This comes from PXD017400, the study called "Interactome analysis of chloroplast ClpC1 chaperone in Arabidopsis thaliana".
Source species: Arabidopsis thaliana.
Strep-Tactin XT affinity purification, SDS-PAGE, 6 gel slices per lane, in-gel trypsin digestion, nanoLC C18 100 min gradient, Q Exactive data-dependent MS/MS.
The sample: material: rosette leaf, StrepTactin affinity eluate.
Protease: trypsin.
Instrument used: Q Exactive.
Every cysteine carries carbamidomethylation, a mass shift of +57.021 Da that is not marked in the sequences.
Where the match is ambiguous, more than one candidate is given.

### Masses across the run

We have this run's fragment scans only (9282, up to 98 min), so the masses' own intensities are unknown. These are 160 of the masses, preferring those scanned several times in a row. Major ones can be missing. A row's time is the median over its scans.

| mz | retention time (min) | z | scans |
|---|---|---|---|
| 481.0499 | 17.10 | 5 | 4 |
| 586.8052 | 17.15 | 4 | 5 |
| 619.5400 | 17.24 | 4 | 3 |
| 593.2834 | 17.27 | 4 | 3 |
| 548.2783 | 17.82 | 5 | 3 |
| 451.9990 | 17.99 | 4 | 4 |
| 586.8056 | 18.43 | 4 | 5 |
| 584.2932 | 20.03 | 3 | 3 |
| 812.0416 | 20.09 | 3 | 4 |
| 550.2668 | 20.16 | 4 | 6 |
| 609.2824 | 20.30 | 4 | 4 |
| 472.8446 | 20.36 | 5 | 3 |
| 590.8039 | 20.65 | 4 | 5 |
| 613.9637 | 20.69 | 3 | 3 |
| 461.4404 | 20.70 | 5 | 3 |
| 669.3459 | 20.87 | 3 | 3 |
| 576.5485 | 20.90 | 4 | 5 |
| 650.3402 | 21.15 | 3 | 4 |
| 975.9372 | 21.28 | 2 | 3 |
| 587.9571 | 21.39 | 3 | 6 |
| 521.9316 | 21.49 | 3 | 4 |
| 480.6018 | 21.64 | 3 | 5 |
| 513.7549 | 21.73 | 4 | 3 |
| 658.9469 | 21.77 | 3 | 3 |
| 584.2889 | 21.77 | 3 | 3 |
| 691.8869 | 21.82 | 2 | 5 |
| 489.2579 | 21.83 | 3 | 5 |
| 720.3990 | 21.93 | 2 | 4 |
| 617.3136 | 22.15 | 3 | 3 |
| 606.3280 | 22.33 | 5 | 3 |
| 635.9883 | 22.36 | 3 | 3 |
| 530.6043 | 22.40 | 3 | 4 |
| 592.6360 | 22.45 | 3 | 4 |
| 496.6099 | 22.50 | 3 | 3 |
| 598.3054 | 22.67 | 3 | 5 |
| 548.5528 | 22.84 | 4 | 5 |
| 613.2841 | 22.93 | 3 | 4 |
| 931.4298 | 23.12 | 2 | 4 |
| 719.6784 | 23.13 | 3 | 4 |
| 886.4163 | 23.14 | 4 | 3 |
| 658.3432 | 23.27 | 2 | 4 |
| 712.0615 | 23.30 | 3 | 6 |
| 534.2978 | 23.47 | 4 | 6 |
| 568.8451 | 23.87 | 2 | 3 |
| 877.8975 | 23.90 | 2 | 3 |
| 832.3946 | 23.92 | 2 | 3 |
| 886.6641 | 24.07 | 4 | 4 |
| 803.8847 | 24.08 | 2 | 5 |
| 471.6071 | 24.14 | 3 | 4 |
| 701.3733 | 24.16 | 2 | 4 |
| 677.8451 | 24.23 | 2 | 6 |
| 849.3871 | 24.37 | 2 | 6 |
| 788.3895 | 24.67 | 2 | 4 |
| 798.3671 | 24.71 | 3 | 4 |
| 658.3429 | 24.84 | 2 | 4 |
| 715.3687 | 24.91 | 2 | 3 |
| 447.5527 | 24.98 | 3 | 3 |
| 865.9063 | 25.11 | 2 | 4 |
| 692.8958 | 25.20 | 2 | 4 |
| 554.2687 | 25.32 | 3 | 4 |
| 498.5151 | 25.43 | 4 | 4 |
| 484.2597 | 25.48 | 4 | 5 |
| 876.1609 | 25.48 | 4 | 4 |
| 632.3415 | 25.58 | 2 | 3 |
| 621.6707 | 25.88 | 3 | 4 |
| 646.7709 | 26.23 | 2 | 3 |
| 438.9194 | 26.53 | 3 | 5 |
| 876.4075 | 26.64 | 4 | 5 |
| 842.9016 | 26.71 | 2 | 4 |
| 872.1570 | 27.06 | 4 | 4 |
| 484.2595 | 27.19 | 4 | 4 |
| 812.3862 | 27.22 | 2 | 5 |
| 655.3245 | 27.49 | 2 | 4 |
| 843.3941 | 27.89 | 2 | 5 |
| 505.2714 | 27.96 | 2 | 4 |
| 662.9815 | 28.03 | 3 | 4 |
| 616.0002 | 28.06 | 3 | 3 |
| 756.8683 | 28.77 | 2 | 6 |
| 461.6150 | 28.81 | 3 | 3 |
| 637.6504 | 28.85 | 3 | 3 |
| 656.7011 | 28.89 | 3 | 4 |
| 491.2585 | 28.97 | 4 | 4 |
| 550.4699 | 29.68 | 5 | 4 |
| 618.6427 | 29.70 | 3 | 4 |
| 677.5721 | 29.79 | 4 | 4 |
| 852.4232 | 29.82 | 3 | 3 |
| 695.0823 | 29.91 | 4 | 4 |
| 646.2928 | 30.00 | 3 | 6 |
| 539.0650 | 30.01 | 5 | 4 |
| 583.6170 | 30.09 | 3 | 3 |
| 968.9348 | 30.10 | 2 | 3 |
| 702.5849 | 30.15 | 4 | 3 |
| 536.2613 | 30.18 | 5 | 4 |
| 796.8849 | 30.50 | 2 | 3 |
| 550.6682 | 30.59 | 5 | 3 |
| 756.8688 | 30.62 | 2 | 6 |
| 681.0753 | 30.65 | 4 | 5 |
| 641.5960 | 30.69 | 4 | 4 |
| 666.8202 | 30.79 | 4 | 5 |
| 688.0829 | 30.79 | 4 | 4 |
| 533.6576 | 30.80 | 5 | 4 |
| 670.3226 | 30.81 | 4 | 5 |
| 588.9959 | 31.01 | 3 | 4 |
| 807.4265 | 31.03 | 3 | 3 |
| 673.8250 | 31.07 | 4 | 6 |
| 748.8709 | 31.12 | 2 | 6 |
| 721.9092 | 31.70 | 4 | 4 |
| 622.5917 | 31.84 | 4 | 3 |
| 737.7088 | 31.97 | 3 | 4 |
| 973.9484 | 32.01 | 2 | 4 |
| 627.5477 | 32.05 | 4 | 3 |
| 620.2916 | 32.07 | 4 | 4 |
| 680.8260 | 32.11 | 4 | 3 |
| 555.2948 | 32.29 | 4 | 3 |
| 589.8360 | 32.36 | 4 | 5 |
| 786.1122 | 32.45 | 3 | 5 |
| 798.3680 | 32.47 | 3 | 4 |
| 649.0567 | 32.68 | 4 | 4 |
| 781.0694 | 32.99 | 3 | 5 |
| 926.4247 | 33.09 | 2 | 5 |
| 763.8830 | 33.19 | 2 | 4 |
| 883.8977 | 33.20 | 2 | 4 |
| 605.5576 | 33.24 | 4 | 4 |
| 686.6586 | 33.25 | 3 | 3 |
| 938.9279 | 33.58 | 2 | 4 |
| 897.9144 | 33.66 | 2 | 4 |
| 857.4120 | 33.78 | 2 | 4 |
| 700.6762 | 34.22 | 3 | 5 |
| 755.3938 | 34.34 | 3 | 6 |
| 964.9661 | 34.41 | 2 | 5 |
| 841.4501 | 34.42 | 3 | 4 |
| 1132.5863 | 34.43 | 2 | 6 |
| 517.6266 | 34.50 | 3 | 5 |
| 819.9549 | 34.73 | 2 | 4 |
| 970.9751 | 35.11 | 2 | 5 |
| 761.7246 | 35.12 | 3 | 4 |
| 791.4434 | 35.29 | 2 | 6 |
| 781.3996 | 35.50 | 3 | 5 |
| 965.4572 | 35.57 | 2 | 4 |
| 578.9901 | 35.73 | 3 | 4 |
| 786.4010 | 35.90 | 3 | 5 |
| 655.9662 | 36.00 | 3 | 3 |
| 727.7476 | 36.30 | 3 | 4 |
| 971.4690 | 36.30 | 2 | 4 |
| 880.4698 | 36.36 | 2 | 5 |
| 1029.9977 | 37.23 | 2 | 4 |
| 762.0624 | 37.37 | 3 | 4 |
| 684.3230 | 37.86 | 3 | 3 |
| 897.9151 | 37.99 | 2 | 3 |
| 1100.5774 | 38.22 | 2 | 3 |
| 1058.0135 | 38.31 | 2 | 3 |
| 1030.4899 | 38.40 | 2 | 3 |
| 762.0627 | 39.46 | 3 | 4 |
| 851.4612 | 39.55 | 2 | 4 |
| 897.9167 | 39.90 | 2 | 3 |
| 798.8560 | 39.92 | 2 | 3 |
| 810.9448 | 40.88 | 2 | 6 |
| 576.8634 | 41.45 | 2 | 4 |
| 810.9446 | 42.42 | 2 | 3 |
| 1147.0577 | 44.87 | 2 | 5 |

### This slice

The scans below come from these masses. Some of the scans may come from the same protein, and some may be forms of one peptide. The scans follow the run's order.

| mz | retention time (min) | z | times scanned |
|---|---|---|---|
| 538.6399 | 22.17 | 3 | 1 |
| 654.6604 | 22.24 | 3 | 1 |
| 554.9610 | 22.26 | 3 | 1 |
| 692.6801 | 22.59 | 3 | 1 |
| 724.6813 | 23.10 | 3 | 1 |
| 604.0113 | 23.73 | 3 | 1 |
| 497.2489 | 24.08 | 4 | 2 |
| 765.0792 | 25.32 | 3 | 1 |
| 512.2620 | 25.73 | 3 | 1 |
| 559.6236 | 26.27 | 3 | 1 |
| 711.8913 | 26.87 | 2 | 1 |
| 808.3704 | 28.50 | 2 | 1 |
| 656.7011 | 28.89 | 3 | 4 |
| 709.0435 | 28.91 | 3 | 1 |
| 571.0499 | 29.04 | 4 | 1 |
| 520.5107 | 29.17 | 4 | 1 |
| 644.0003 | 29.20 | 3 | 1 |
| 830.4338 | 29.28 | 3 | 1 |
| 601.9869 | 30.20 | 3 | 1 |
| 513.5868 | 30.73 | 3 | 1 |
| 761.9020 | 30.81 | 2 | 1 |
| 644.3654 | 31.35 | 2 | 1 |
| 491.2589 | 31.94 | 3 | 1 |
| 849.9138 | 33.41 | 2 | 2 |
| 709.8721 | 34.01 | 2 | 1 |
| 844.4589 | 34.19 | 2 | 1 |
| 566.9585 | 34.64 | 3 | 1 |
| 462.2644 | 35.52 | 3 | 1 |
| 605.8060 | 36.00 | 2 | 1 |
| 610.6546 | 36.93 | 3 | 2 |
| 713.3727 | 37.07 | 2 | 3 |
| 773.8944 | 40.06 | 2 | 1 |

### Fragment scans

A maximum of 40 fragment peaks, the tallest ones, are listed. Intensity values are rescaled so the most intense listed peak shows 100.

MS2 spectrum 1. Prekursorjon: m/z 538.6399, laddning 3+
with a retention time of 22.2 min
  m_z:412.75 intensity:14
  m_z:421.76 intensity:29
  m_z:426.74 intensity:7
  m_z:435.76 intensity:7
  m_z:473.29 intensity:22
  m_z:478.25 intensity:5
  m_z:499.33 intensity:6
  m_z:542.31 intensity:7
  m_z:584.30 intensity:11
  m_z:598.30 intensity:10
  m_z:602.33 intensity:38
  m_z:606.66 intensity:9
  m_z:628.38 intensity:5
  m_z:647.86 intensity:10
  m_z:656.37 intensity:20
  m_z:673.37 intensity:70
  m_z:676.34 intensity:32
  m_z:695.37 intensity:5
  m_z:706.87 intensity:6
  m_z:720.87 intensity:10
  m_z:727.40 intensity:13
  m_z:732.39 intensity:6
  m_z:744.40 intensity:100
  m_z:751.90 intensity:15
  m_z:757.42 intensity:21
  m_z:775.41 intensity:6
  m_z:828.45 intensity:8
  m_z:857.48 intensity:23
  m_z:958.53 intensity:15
Identified fragments:
y7	744.40
y6	673.37
y5	602.33
y8	857.48
y4	473.29
b6	757.42
b5	656.37
y9	958.53
b7 2+	435.76
b7-H2O 2+	426.74
a5	628.38
Suggested sequence: RKEIETLAAENLAR
Probability: 90%

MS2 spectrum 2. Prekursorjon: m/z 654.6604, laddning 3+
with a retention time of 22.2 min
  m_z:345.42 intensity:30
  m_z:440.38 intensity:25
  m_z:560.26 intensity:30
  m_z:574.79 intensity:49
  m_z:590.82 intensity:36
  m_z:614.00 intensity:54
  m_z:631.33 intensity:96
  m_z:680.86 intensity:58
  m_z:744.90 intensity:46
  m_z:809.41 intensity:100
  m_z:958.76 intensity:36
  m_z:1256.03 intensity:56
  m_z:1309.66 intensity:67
Identified fragments:
y14 2+	809.41
y11 2+	631.33
y12 2+	680.86
y10 2+	574.79
y13 2+	744.90
Suggested sequence: ESQEQVLSLSASQREDR
Probability: 90%

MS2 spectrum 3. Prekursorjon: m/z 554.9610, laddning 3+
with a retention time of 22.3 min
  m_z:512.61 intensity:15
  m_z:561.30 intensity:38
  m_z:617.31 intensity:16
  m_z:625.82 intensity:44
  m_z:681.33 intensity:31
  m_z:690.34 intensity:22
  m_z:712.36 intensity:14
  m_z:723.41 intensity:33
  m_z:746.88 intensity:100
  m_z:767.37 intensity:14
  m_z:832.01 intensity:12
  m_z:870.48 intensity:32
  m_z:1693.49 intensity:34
Identified fragments:
y13 2+	746.88
y11 2+	625.82
y10 2+	561.30
y6	723.41
y7	870.48
y12-H2O 2+	681.33
y12 2+	690.34
y11-NH3 2+	617.31
Suggested sequence: AVLEEGGHFSGIYRK
Probability: 90%

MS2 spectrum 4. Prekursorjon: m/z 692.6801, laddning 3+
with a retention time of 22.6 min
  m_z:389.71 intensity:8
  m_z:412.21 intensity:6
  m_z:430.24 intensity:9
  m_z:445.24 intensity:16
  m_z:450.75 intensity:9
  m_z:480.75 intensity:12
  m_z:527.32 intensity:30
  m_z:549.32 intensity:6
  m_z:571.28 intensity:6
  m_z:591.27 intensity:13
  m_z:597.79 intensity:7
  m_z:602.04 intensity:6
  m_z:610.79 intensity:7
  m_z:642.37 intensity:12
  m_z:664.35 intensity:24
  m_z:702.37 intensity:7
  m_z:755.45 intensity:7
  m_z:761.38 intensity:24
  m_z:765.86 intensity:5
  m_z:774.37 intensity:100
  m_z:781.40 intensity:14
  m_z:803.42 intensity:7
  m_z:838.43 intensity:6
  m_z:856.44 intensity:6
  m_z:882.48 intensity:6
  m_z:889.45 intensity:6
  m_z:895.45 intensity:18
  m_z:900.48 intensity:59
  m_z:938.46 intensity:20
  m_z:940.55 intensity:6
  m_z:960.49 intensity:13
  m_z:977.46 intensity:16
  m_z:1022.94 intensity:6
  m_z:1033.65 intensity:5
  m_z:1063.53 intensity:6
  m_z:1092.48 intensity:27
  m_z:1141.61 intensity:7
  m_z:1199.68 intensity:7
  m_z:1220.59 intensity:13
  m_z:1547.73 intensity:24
Identified fragments:
y14 2+	774.37
y10	1092.48
y14	1547.73
y7	761.38
y17 2+	938.46
y9	977.46
y5	591.27
y11	1220.59
b4	430.24
y11 2+	610.79
int(PTEKD)	571.28
b8	856.44
b8-H2O	838.43
y14-NH3 2+	765.86
Suggested sequence: SITQVPTEKDSEGLSEAER
Probability: 90%

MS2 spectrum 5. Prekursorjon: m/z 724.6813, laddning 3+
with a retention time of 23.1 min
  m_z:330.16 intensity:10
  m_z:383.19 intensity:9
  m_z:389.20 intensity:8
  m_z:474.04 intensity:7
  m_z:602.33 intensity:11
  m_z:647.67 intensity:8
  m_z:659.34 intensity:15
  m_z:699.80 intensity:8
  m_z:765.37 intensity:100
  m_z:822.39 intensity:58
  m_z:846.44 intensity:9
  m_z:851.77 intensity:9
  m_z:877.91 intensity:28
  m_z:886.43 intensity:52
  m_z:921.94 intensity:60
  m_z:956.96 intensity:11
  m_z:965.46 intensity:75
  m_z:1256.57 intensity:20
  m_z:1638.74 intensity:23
Identified fragments:
y14 2+	765.37
y18 2+	965.46
y17 2+	921.94
y15 2+	822.39
y16 2+	886.43
y16-NH3 2+	877.91
b16-NH3	1638.74
y12 2+	659.34
y18-NH3 2+	956.96
b3	330.16
b4-H2O	383.19
Suggested sequence: (+42.01)-SISAQNPDISGDRQSGQDVR
Probability: 90%

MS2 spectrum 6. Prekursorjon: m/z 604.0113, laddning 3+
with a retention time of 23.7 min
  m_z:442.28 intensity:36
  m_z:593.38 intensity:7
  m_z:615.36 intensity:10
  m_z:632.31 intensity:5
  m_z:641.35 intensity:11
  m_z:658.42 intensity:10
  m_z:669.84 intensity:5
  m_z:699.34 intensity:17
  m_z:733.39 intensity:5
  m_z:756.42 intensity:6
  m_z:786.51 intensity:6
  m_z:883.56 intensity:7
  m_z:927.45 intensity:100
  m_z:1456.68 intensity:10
Identified fragments:
b8	927.45
y8 2+	442.28
b6	699.34
y6	658.42
y8	883.56
y7	786.51
b11-H2O 2+	632.31
Suggested sequence: RLEEGNLDPKEVIVAK
Probability: 90%

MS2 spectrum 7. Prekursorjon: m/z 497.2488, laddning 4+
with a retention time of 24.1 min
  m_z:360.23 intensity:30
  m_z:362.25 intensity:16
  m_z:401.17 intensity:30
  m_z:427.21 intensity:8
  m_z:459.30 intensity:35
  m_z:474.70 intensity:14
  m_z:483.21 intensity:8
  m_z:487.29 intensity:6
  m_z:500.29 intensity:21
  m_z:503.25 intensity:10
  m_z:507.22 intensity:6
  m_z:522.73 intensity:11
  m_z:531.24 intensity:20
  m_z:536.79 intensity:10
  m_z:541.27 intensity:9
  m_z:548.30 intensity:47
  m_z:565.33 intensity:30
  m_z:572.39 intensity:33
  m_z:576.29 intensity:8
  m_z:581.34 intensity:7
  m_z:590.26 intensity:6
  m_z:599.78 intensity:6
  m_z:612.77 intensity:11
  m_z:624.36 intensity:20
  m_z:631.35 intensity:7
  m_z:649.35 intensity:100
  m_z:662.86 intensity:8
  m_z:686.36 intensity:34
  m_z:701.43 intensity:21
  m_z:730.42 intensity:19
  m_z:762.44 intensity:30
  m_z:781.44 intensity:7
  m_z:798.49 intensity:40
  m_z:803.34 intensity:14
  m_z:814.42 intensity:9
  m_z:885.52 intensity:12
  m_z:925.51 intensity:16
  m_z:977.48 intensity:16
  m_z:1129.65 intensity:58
Identified fragments:
y6	649.35
y5	548.30
y7	762.44
b7 2+	401.17
b9 2+	531.24
y3	362.25
y8	925.51
b9-NH3 2+	522.73
b10 2+	612.77
y9 2+	536.79
y6-H2O	631.35
b5	590.26
Suggested sequence: M(+15.99)KEGQND(-18.01)IFYITGESKK
Probability: 75%
Competing matches: M(+15.99)KE(-18.01)GQNDIFYITGESKK (10%)
The doubt is over which residue is modified.

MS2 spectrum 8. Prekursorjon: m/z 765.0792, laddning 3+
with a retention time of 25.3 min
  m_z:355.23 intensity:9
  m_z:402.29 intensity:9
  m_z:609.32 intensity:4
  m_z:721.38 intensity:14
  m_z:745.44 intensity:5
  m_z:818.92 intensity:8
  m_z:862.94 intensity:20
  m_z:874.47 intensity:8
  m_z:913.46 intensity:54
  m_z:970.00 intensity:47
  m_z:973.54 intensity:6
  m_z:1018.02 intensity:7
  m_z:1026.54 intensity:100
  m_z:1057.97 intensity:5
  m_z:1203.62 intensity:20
Identified fragments:
y18 2+	1026.54
y16 2+	913.46
y17 2+	970.00
y10	1203.62
y15 2+	862.94
y3	402.29
y14-NH3 2+	818.92
y7	874.47
y18-NH3 2+	1018.02
y8	973.54
y6	745.44
Suggested sequence: IQLITAQGHQTEVEVEDVRK
Probability: 90%

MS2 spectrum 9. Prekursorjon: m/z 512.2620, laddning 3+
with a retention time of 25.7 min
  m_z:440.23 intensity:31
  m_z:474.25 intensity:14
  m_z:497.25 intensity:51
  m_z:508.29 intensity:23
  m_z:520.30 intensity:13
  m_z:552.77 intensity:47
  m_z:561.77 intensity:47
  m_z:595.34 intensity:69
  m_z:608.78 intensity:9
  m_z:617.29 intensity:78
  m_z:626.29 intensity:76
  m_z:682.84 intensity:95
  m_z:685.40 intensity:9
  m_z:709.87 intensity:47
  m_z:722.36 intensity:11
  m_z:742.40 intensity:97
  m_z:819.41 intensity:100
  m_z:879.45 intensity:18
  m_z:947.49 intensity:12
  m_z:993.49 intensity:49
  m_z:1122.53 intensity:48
Against scan 3, the neutral mass is about 128.10 Da lighter. Moved by the same mass, divided by the ion's charge: that scan's y7 to 742.40 (y6 here), y10 2+ to 497.25 (y9 2+ here), y11 2+ to 561.77 (y10 2+ here), y12 2+ to 626.29 (y11 2+ here), y13 2+ to 682.84 (y12 2+ here).
Identified fragments:
y6	742.40
y12 2+	682.84
y11-H2O 2+	617.29
y11 2+	626.29
y9 2+	497.25
y9	993.49
y10	1122.53
y10-H2O 2+	552.77
y10 2+	561.77
y7 2+	440.23
y4	508.29
y7	879.45
Suggested sequence: AVLEEGGHFSGIYR
Probability: 99%

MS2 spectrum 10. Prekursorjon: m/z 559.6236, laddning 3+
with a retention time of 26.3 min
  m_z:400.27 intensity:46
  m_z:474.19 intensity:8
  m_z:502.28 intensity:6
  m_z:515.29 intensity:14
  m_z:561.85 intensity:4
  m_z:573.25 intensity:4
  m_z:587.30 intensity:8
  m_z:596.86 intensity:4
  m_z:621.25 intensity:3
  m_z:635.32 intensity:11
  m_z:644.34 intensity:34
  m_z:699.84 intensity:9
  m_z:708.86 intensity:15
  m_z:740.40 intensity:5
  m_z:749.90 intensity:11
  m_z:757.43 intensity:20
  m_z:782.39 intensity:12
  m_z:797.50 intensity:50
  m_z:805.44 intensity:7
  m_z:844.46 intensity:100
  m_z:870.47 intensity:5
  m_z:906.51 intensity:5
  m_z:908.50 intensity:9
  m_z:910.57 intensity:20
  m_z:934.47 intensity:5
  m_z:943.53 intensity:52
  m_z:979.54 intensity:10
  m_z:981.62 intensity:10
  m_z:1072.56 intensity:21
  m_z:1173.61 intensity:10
Identified fragments:
y7	844.46
y8	943.53
y3	400.27
y5	644.34
y9	1072.56
y6	757.43
y12 2+	708.86
y4	515.29
y13 2+	782.39
y11-H2O 2+	635.32
y10	1173.61
y12-H2O 2+	699.84
y10 2+	587.30
y6-NH3	740.40
Suggested sequence: LFENTEVSLEDPKR
Probability: 99%

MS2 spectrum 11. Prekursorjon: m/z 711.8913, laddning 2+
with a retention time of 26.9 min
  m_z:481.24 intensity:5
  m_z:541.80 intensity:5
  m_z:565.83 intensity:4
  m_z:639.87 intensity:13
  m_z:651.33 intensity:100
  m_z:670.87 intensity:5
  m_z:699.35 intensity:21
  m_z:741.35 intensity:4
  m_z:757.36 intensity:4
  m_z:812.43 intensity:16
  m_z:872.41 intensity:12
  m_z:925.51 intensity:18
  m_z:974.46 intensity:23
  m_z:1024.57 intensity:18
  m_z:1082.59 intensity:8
Identified fragments:
y7	699.35
y10	1024.57
y9	925.51
y8	812.43
b5-NH3	481.24
Suggested sequence: NGQVVLLGSAPDPR
Probability: 90%

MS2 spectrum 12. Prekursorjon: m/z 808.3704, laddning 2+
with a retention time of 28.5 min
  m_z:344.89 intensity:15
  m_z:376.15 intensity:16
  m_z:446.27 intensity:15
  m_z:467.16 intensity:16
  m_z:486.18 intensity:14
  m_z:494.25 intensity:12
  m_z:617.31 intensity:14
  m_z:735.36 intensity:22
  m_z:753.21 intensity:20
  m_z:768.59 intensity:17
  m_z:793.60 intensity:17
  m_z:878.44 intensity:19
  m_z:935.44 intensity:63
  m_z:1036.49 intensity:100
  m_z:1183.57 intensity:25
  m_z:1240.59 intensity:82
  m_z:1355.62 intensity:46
Identified fragments:
y10	1036.49
y12	1240.59
y9	935.44
y13	1355.62
y11	1183.57
y8	878.44
y4	446.27
Suggested sequence: M(+15.99)LDGFTGSETDALSR
Probability: 99%

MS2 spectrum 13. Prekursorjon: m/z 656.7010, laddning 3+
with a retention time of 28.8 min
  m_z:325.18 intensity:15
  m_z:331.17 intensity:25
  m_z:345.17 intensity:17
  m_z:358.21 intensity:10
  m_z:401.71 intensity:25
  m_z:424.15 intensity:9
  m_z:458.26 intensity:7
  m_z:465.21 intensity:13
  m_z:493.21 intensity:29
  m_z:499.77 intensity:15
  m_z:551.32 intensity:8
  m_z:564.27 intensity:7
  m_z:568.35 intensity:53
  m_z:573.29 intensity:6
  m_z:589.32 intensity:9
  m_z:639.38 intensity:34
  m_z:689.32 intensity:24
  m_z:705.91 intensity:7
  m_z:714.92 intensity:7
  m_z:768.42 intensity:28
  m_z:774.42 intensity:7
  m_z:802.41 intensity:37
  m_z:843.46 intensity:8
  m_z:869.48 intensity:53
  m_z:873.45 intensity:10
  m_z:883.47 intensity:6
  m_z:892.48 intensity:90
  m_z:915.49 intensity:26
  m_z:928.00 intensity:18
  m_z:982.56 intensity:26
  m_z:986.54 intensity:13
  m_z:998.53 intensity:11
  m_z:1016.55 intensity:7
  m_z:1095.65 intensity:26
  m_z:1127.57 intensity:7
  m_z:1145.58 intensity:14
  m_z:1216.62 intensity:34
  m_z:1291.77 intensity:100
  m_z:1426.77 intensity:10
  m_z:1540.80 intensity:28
Identified fragments:
y12	1291.77
y16 2+	892.48
y8	869.48
y5	568.35
y6	639.38
int(PEEH)	493.21
y7	768.42
y9	982.56
y10	1095.65
int(PEEHPV)	689.32
y17 2+	928.00
b9	986.54
b8	873.45
y3	358.21
y5-NH3	551.32
y13-H2O 2+	705.91
y13 2+	714.92
y16-H2O 2+	883.47
Suggested sequence: IAPEEHPVLLTEAPLNPK
Probability: 99%

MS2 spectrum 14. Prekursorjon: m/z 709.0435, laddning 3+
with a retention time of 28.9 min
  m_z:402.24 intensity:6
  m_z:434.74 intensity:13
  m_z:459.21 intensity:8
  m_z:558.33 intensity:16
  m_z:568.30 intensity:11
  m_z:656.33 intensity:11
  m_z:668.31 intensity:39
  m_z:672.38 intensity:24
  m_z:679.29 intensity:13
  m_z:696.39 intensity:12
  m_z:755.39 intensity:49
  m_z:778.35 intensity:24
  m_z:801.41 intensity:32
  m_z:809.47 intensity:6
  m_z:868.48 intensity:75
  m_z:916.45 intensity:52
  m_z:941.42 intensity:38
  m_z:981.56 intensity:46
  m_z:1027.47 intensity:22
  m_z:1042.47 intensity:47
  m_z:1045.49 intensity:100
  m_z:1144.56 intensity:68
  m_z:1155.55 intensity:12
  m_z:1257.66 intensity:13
Identified fragments:
y9	1045.49
b8	868.48
y10	1144.56
y8	916.45
b7	755.39
b9	981.56
y7	801.41
y6	672.38
y9-H2O	1027.47
y5	558.33
b8 2+	434.74
y11	1257.66
int(PEEVL)	568.30
b6	656.33
Suggested sequence: TAKPEEVLIVEDENGNIVR
Probability: 99%

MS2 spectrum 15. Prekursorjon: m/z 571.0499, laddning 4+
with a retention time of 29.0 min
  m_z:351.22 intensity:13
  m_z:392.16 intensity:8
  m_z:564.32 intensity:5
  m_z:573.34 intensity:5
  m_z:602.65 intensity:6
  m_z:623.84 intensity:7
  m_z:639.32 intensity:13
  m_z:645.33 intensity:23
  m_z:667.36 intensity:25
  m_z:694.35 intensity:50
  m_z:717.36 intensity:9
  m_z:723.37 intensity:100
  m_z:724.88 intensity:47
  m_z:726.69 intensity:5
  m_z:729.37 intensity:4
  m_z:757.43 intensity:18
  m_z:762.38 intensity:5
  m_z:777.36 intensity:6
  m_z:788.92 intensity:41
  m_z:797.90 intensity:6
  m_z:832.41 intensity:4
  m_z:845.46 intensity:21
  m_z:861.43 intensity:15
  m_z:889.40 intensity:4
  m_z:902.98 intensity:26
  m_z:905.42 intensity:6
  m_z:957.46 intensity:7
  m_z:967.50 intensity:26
Identified fragments:
y18 3+	723.37
y17 3+	694.35
y12 2+	724.88
y13 2+	788.92
y15 2+	902.98
y16 2+	967.50
y11 2+	667.36
y16 3+	645.33
y14 2+	845.46
y5 2+	351.22
y10 2+	623.84
y4	573.34
y9-H2O 2+	564.32
Suggested sequence: LSFEDIKDSTSIEDKELRR
Probability: 99%

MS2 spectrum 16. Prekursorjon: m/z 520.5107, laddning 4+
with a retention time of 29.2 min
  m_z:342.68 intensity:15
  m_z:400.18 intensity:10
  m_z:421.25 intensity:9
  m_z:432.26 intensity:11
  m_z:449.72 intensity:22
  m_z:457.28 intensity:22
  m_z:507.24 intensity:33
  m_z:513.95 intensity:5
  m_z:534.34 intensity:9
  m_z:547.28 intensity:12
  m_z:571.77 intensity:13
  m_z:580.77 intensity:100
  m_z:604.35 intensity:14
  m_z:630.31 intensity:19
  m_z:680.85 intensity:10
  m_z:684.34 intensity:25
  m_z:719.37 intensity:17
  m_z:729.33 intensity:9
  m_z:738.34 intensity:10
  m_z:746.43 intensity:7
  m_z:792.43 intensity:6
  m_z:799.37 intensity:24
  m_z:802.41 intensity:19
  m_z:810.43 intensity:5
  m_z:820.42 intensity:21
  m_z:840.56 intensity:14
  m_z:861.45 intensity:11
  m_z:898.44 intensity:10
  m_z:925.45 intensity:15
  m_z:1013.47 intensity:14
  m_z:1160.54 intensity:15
Identified fragments:
y9 2+	580.77
y8 2+	507.24
y5	684.34
y6	799.37
y7 2+	449.72
b5	457.28
b8	820.42
y10 2+	630.31
b8-H2O	802.41
b7	719.37
y5 2+	342.68
y16 2+	925.45
y9	1160.54
y8	1013.47
b6	604.35
y9-H2O 2+	571.77
y4	547.28
y3	432.26
y12 2+	738.34
y6 2+	400.18
y7	898.44
y12-H2O 2+	729.33
a8	792.43
Suggested sequence: KTGGLFDTVFDVDHDKER
Probability: 99%

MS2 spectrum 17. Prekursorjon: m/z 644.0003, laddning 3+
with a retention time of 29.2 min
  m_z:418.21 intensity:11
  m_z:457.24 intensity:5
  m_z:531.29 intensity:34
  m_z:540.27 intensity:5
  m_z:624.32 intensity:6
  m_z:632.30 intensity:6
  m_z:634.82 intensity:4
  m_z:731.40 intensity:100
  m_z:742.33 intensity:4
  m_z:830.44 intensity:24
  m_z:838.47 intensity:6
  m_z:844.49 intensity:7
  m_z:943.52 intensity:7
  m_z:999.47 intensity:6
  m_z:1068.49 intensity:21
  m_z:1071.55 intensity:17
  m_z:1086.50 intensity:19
Identified fragments:
y6	731.40
y4	531.29
b10-H2O	1068.49
b10	1086.50
y3	418.21
y7	844.49
b9	999.47
Suggested sequence: EKPELAESDSISLLNER
Probability: 90%

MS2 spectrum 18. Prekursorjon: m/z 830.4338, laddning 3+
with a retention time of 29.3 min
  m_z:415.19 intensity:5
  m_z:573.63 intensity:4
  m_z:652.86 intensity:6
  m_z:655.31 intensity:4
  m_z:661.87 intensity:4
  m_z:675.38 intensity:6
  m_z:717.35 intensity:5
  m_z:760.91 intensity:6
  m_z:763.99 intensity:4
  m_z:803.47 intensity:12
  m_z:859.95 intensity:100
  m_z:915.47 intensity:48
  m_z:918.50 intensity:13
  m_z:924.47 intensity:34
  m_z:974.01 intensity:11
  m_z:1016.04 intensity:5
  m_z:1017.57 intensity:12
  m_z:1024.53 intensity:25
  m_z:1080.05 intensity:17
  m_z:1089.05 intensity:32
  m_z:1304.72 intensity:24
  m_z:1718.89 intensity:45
Identified fragments:
y16 2+	859.95
y17-H2O 2+	915.47
y16	1718.89
y17 2+	924.47
y20 2+	1089.05
y19 2+	1024.53
y12	1304.72
y20-H2O 2+	1080.05
y8	918.50
y7	803.47
y9	1017.57
y18 2+	974.01
y6	675.38
y14 2+	760.91
y12 2+	652.86
int(PTTD)	415.19
Suggested sequence: AAAVETVEPTTDSSIVDKSVNSIR
Probability: 90%

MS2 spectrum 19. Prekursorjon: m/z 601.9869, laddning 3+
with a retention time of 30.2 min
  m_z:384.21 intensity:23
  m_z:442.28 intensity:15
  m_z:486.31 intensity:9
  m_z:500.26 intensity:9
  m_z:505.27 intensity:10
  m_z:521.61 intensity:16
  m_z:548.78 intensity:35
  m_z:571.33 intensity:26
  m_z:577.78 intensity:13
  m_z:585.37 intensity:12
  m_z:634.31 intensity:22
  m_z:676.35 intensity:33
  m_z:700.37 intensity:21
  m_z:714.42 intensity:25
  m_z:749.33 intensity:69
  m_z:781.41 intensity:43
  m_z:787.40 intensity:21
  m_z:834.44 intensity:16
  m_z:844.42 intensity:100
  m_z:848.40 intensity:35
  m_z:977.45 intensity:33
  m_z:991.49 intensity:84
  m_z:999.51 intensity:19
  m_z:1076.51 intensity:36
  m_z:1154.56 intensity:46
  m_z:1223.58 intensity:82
Identified fragments:
y10	1223.58
y6	749.33
y13 2+	781.41
y9	1076.51
y7	848.40
y8	977.45
y11 2+	676.35
int(PLKFVE)	714.42
y5	634.31
int(PLKF)	486.31
Suggested sequence: EIPLKFVEVDEEQTK
Probability: 99%

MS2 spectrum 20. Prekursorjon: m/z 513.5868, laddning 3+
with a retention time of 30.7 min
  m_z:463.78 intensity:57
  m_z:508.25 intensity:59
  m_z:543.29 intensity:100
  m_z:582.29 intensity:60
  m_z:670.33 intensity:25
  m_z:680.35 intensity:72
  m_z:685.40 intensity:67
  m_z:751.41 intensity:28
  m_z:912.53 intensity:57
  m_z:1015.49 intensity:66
Identified fragments:
y5	543.29
y6	680.35
y9	1015.49
y9 2+	508.25
Suggested sequence: YNVFTSFHGPDVR
Probability: 90%

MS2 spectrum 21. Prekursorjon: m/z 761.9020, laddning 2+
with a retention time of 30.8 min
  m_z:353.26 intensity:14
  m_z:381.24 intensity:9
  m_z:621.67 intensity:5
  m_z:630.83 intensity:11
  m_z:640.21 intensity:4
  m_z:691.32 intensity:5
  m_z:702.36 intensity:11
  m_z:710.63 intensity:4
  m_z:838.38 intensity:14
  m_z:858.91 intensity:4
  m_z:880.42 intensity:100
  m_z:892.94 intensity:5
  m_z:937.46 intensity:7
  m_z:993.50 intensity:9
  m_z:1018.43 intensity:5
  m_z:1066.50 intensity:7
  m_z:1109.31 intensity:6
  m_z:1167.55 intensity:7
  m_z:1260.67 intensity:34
Identified fragments:
y8	880.42
y12	1260.67
y12 2+	630.83
y9	993.50
Suggested sequence: YVPGLIPSTYGAER
Probability: 60%

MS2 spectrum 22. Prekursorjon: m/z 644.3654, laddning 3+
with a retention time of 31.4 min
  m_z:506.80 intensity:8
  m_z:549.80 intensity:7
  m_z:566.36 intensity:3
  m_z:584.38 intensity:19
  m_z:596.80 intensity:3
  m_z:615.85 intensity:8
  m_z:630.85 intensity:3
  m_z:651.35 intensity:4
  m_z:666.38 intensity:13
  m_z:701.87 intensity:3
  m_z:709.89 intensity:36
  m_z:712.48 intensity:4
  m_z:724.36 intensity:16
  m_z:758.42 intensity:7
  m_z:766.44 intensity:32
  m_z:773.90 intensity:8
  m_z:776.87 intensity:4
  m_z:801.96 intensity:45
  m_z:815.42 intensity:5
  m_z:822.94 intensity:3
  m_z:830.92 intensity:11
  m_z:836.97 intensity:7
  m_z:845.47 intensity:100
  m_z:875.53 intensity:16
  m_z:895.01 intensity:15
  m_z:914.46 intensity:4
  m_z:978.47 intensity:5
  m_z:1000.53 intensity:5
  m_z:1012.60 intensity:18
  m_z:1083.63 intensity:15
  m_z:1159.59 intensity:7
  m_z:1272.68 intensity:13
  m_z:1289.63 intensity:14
Identified fragments:
y15 2+	845.47
y14 2+	801.96
y12 2+	709.89
y13 2+	766.44
y5	584.38
y8	1012.60
y7	875.53
y9	1083.63
y16 2+	895.01
y11 2+	666.38
y10 2+	615.85
y8 2+	506.80
y15-NH3 2+	836.97
y6	712.48
Suggested sequence: AAVSALSTFAHYKPNLIK
Probability: 99%

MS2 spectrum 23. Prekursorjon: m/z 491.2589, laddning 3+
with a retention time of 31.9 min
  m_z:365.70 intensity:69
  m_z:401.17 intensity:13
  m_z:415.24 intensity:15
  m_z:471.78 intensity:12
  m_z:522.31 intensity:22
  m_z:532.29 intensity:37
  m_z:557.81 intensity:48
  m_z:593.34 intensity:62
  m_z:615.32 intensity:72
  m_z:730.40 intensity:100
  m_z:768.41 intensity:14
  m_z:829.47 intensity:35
Identified fragments:
y6	730.40
y11 2+	615.32
y6 2+	365.70
y5	593.34
y10 2+	557.81
y7	829.47
y4	522.31
y7 2+	415.24
int(IDGD)	401.17
y8 2+	471.78
Suggested sequence: EIDGDLVHAYLAR
Probability: 99%

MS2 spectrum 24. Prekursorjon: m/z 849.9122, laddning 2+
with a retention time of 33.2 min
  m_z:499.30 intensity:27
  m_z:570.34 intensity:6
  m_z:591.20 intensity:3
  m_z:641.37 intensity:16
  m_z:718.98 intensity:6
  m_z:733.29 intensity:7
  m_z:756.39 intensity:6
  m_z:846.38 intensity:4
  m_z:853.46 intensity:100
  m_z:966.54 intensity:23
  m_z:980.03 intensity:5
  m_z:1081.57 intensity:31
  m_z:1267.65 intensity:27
Identified fragments:
y9	853.46
y11	1081.57
y5	499.30
y12	1267.65
y10	966.54
y7	641.37
b7	733.29
y8	756.39
y6	570.34
b8	846.38
Suggested sequence: AASSDWDLPDAAPGIGR
Probability: 99%

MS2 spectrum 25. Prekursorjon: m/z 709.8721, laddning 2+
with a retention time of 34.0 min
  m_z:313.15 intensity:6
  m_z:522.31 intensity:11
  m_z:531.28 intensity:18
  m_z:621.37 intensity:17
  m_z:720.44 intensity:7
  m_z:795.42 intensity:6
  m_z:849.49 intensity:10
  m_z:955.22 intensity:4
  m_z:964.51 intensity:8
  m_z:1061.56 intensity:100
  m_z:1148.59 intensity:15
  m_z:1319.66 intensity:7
Identified fragments:
y9	1061.56
y9 2+	531.28
y5	621.37
y10	1148.59
y4	522.31
y7	849.49
y8	964.51
y6	720.44
y12	1319.66
Suggested sequence: VGNSPDEVVSFLR
Probability: 99%

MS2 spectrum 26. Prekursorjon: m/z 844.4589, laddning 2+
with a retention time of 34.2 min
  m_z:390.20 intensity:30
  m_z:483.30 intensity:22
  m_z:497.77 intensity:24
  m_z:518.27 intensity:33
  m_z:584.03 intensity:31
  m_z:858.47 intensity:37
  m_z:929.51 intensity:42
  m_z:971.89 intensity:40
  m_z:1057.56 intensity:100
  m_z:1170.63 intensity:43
Identified fragments:
y9	1057.56
y10	1170.63
y8	929.51
y7	858.47
b4	518.27
b3	390.20
Suggested sequence: LFEQIQANQLENLK
Probability: 90%

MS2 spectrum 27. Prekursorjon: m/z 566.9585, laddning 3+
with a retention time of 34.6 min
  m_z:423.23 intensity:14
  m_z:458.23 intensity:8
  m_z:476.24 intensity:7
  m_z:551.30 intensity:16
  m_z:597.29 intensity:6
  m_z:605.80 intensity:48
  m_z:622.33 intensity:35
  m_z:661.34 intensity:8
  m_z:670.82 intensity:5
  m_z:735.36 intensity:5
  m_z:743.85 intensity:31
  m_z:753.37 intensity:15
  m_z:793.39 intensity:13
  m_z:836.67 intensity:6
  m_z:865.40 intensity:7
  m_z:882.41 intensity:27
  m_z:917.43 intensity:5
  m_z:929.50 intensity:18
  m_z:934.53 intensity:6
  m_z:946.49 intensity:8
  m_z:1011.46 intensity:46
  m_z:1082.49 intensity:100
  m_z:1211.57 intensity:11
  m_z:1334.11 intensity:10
Identified fragments:
y9	1082.49
y10 2+	605.80
y8	1011.46
y5	622.33
y12 2+	743.85
y7	882.41
y4	551.30
y6	753.37
y3	423.23
y13 2+	793.39
b8	946.49
y7-NH3	865.40
y10-NH3 2+	597.29
y6-H2O	735.36
Suggested sequence: LVFEKAEEMAQTFR
Probability: 99%

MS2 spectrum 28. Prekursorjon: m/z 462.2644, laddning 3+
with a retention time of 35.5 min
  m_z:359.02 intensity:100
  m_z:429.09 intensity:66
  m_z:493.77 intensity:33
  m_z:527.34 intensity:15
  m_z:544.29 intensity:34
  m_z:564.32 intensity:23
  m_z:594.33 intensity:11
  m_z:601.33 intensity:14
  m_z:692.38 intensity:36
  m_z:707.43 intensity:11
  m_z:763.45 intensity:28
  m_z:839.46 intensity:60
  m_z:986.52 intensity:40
Identified fragments:
y6	839.46
y7	986.52
y5	692.38
y8 2+	544.29
y7 2+	493.77
y4	564.32
Suggested sequence: AILTFFQNFRK
Probability: 99%

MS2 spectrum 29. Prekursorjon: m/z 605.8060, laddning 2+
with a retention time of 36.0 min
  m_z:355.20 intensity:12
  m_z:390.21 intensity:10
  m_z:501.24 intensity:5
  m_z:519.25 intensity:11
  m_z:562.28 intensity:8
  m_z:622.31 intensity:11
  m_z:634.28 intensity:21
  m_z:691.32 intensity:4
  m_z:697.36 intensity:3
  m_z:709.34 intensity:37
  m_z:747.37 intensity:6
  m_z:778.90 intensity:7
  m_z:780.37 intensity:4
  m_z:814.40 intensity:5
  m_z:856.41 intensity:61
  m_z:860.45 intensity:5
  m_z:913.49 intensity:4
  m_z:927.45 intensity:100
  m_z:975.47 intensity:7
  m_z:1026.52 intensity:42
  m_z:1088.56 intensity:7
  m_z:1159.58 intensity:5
Identified fragments:
y7	927.45
y6	856.41
y8	1026.52
y5	709.34
b4	355.20
y4	622.31
Suggested sequence: SPVAFSWNRF
Probability: 99%

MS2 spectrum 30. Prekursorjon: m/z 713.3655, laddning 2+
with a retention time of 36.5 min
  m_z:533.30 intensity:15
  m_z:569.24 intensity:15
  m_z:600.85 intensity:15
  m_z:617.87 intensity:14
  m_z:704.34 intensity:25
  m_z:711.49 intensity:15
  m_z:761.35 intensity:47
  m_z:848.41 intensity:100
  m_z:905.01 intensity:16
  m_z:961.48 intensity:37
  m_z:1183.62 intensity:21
Identified fragments:
y8	848.41
y7	761.35
y9	961.48
y6	704.34
Suggested sequence: VFAFLSGPPDYGR
Probability: 90%

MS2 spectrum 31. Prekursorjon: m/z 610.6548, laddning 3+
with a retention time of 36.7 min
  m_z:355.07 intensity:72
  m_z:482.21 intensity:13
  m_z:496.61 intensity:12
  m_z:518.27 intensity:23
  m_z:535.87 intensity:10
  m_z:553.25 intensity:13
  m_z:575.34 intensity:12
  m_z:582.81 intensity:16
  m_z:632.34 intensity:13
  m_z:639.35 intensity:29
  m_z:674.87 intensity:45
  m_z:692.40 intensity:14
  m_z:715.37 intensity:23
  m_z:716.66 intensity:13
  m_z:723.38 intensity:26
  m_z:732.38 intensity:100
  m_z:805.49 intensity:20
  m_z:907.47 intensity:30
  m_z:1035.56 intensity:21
Identified fragments:
y12 2+	732.38
y11 2+	674.87
y7	907.47
y10 2+	639.35
y8	1035.56
y5	632.34
Suggested sequence: (-17.03)-QAALDALEKFQEEARK
Probability: 90%

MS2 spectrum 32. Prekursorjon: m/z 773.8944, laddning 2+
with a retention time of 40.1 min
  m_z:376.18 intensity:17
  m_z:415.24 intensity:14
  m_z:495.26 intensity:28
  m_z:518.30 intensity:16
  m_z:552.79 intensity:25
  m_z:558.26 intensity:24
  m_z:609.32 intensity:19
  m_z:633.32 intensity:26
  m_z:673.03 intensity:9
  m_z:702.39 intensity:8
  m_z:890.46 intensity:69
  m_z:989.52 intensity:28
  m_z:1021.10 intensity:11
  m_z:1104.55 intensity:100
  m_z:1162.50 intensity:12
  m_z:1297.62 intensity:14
Identified fragments:
y9	1104.55
y7	890.46
y8	989.52
y8 2+	495.26
y5	633.32
y9 2+	552.79
b5	558.26
y10 2+	609.32
y4	518.30
Suggested sequence: (-17.03)-QAFLDVEKDLTER
Probability: 99%

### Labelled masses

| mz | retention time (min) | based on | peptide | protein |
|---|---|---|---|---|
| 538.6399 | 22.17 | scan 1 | RKEIETLAAENLAR | SS3 |
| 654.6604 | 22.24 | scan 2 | ESQEQVLSLSASQREDR | VIP1 |
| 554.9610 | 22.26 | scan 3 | AVLEEGGHFSGIYRK | VIP1 (or a close relative) |
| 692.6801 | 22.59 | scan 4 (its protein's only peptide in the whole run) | SITQVPTEKDSEGLSEAER | At3g57940 (rests on one peptide) |
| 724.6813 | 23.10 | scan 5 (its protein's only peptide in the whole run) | (+42.01)-SISAQNPDISGDRQSGQDVR | CCT1 (rests on one peptide) |
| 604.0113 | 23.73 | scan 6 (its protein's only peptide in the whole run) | RLEEGNLDPKEVIVAK | TWN2 (rests on one peptide) |
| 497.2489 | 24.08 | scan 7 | M(+15.99)KEGQND(-18.01)IFYITGESKK (site uncertain) | HSP90-2 (or a close relative) |
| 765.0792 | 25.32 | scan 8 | IQLITAQGHQTEVEVEDVRK | peroxidase (A0A7G2FAV7) |
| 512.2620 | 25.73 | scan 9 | AVLEEGGHFSGIYR | VIP1 (or a close relative) |
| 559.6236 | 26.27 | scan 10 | LFENTEVSLEDPKR | VIP1 |
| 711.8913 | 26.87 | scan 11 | NGQVVLLGSAPDPR | SS3 |
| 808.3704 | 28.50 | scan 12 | M(+15.99)LDGFTGSETDALSR | ARM repeat superfamily protein (F4IVJ8) |
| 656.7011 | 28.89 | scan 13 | IAPEEHPVLLTEAPLNPK | ACT8 (or a close relative) |
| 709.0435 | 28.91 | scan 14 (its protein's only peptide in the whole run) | TAKPEEVLIVEDENGNIVR | XPO1B (rests on one peptide) |
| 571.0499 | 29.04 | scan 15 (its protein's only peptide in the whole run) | LSFEDIKDSTSIEDKELRR | CUL4 (rests on one peptide) |
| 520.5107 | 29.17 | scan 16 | KTGGLFDTVFDVDHDKER | SS3 |
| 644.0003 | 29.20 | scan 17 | EKPELAESDSISLLNER | At3g02060 |
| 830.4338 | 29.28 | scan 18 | AAAVETVEPTTDSSIVDKSVNSIR | TKL-1 |
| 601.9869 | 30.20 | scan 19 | EIPLKFVEVDEEQTK | RPS1 |
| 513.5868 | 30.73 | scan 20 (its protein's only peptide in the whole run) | YNVFTSFHGPDVR | ADR2 (rests on one peptide) |
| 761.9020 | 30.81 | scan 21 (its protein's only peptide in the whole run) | YVPGLIPSTYGAER (uncertain) | hypothetical protein (A0A7G2F653), if the peptide is right (rests on one peptide) |
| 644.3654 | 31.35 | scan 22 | AAVSALSTFAHYKPNLIK | CAND1 |
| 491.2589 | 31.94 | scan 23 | EIDGDLVHAYLAR | DNA topoisomerase (F4JRX3) |
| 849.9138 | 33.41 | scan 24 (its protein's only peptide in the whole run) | AASSDWDLPDAAPGIGR | hypothetical protein (A0A654GF01) (rests on one peptide) |
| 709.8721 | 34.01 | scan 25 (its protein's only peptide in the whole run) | VGNSPDEVVSFLR | BIG1 (rests on one peptide) |
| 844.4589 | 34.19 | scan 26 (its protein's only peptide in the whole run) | LFEQIQANQLENLK | THRRS (rests on one peptide) |
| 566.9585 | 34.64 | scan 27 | LVFEKAEEMAQTFR | RPS1 |
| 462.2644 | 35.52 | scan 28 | AILTFFQNFRK | ARM repeat superfamily protein (F4K2C1) |
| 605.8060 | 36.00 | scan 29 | SPVAFSWNRF | SBT1.8 |
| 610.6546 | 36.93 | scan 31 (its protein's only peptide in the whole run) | (-17.03)-QAALDALEKFQEEARK | TSN1 (rests on one peptide) |
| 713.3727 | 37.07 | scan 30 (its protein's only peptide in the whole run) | VFAFLSGPPDYGR | SEC23D (rests on one peptide) |
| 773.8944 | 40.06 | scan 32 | (-17.03)-QAFLDVEKDLTER | At3g02060 |

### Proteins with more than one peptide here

- Scans 1, 11 and 16: 3 peptides of Starch synthase 3, chloroplastic/amyloplastic (SS3, F4IAG2). These scans cover residues 126-139, 875-888 and 956-973 of its 1042 residues.
- Scans 2, 3, 9 and 10: 4 peptides of Inositol hexakisphosphate and diphosphoinositol-pentakisphosphate kinase VIP1 (VIP1, F4J8C6). These scans cover residues 453-467, 810-826 and 932-945 of its 1050 residues. 2 of the peptides could also come from a close relative.
- Scans 17 and 32: 2 peptides of ATP-dependent DNA helicase At3g02060, chloroplastic (At3g02060, F4JFJ3). These scans cover residues 64-80 and 276-288 of its 823 residues.
- Scans 19 and 27: 2 peptides of Small ribosomal subunit protein bS1c (RPS1, Q93VC7). These scans cover residues 231-245 and 347-360 of its 416 residues.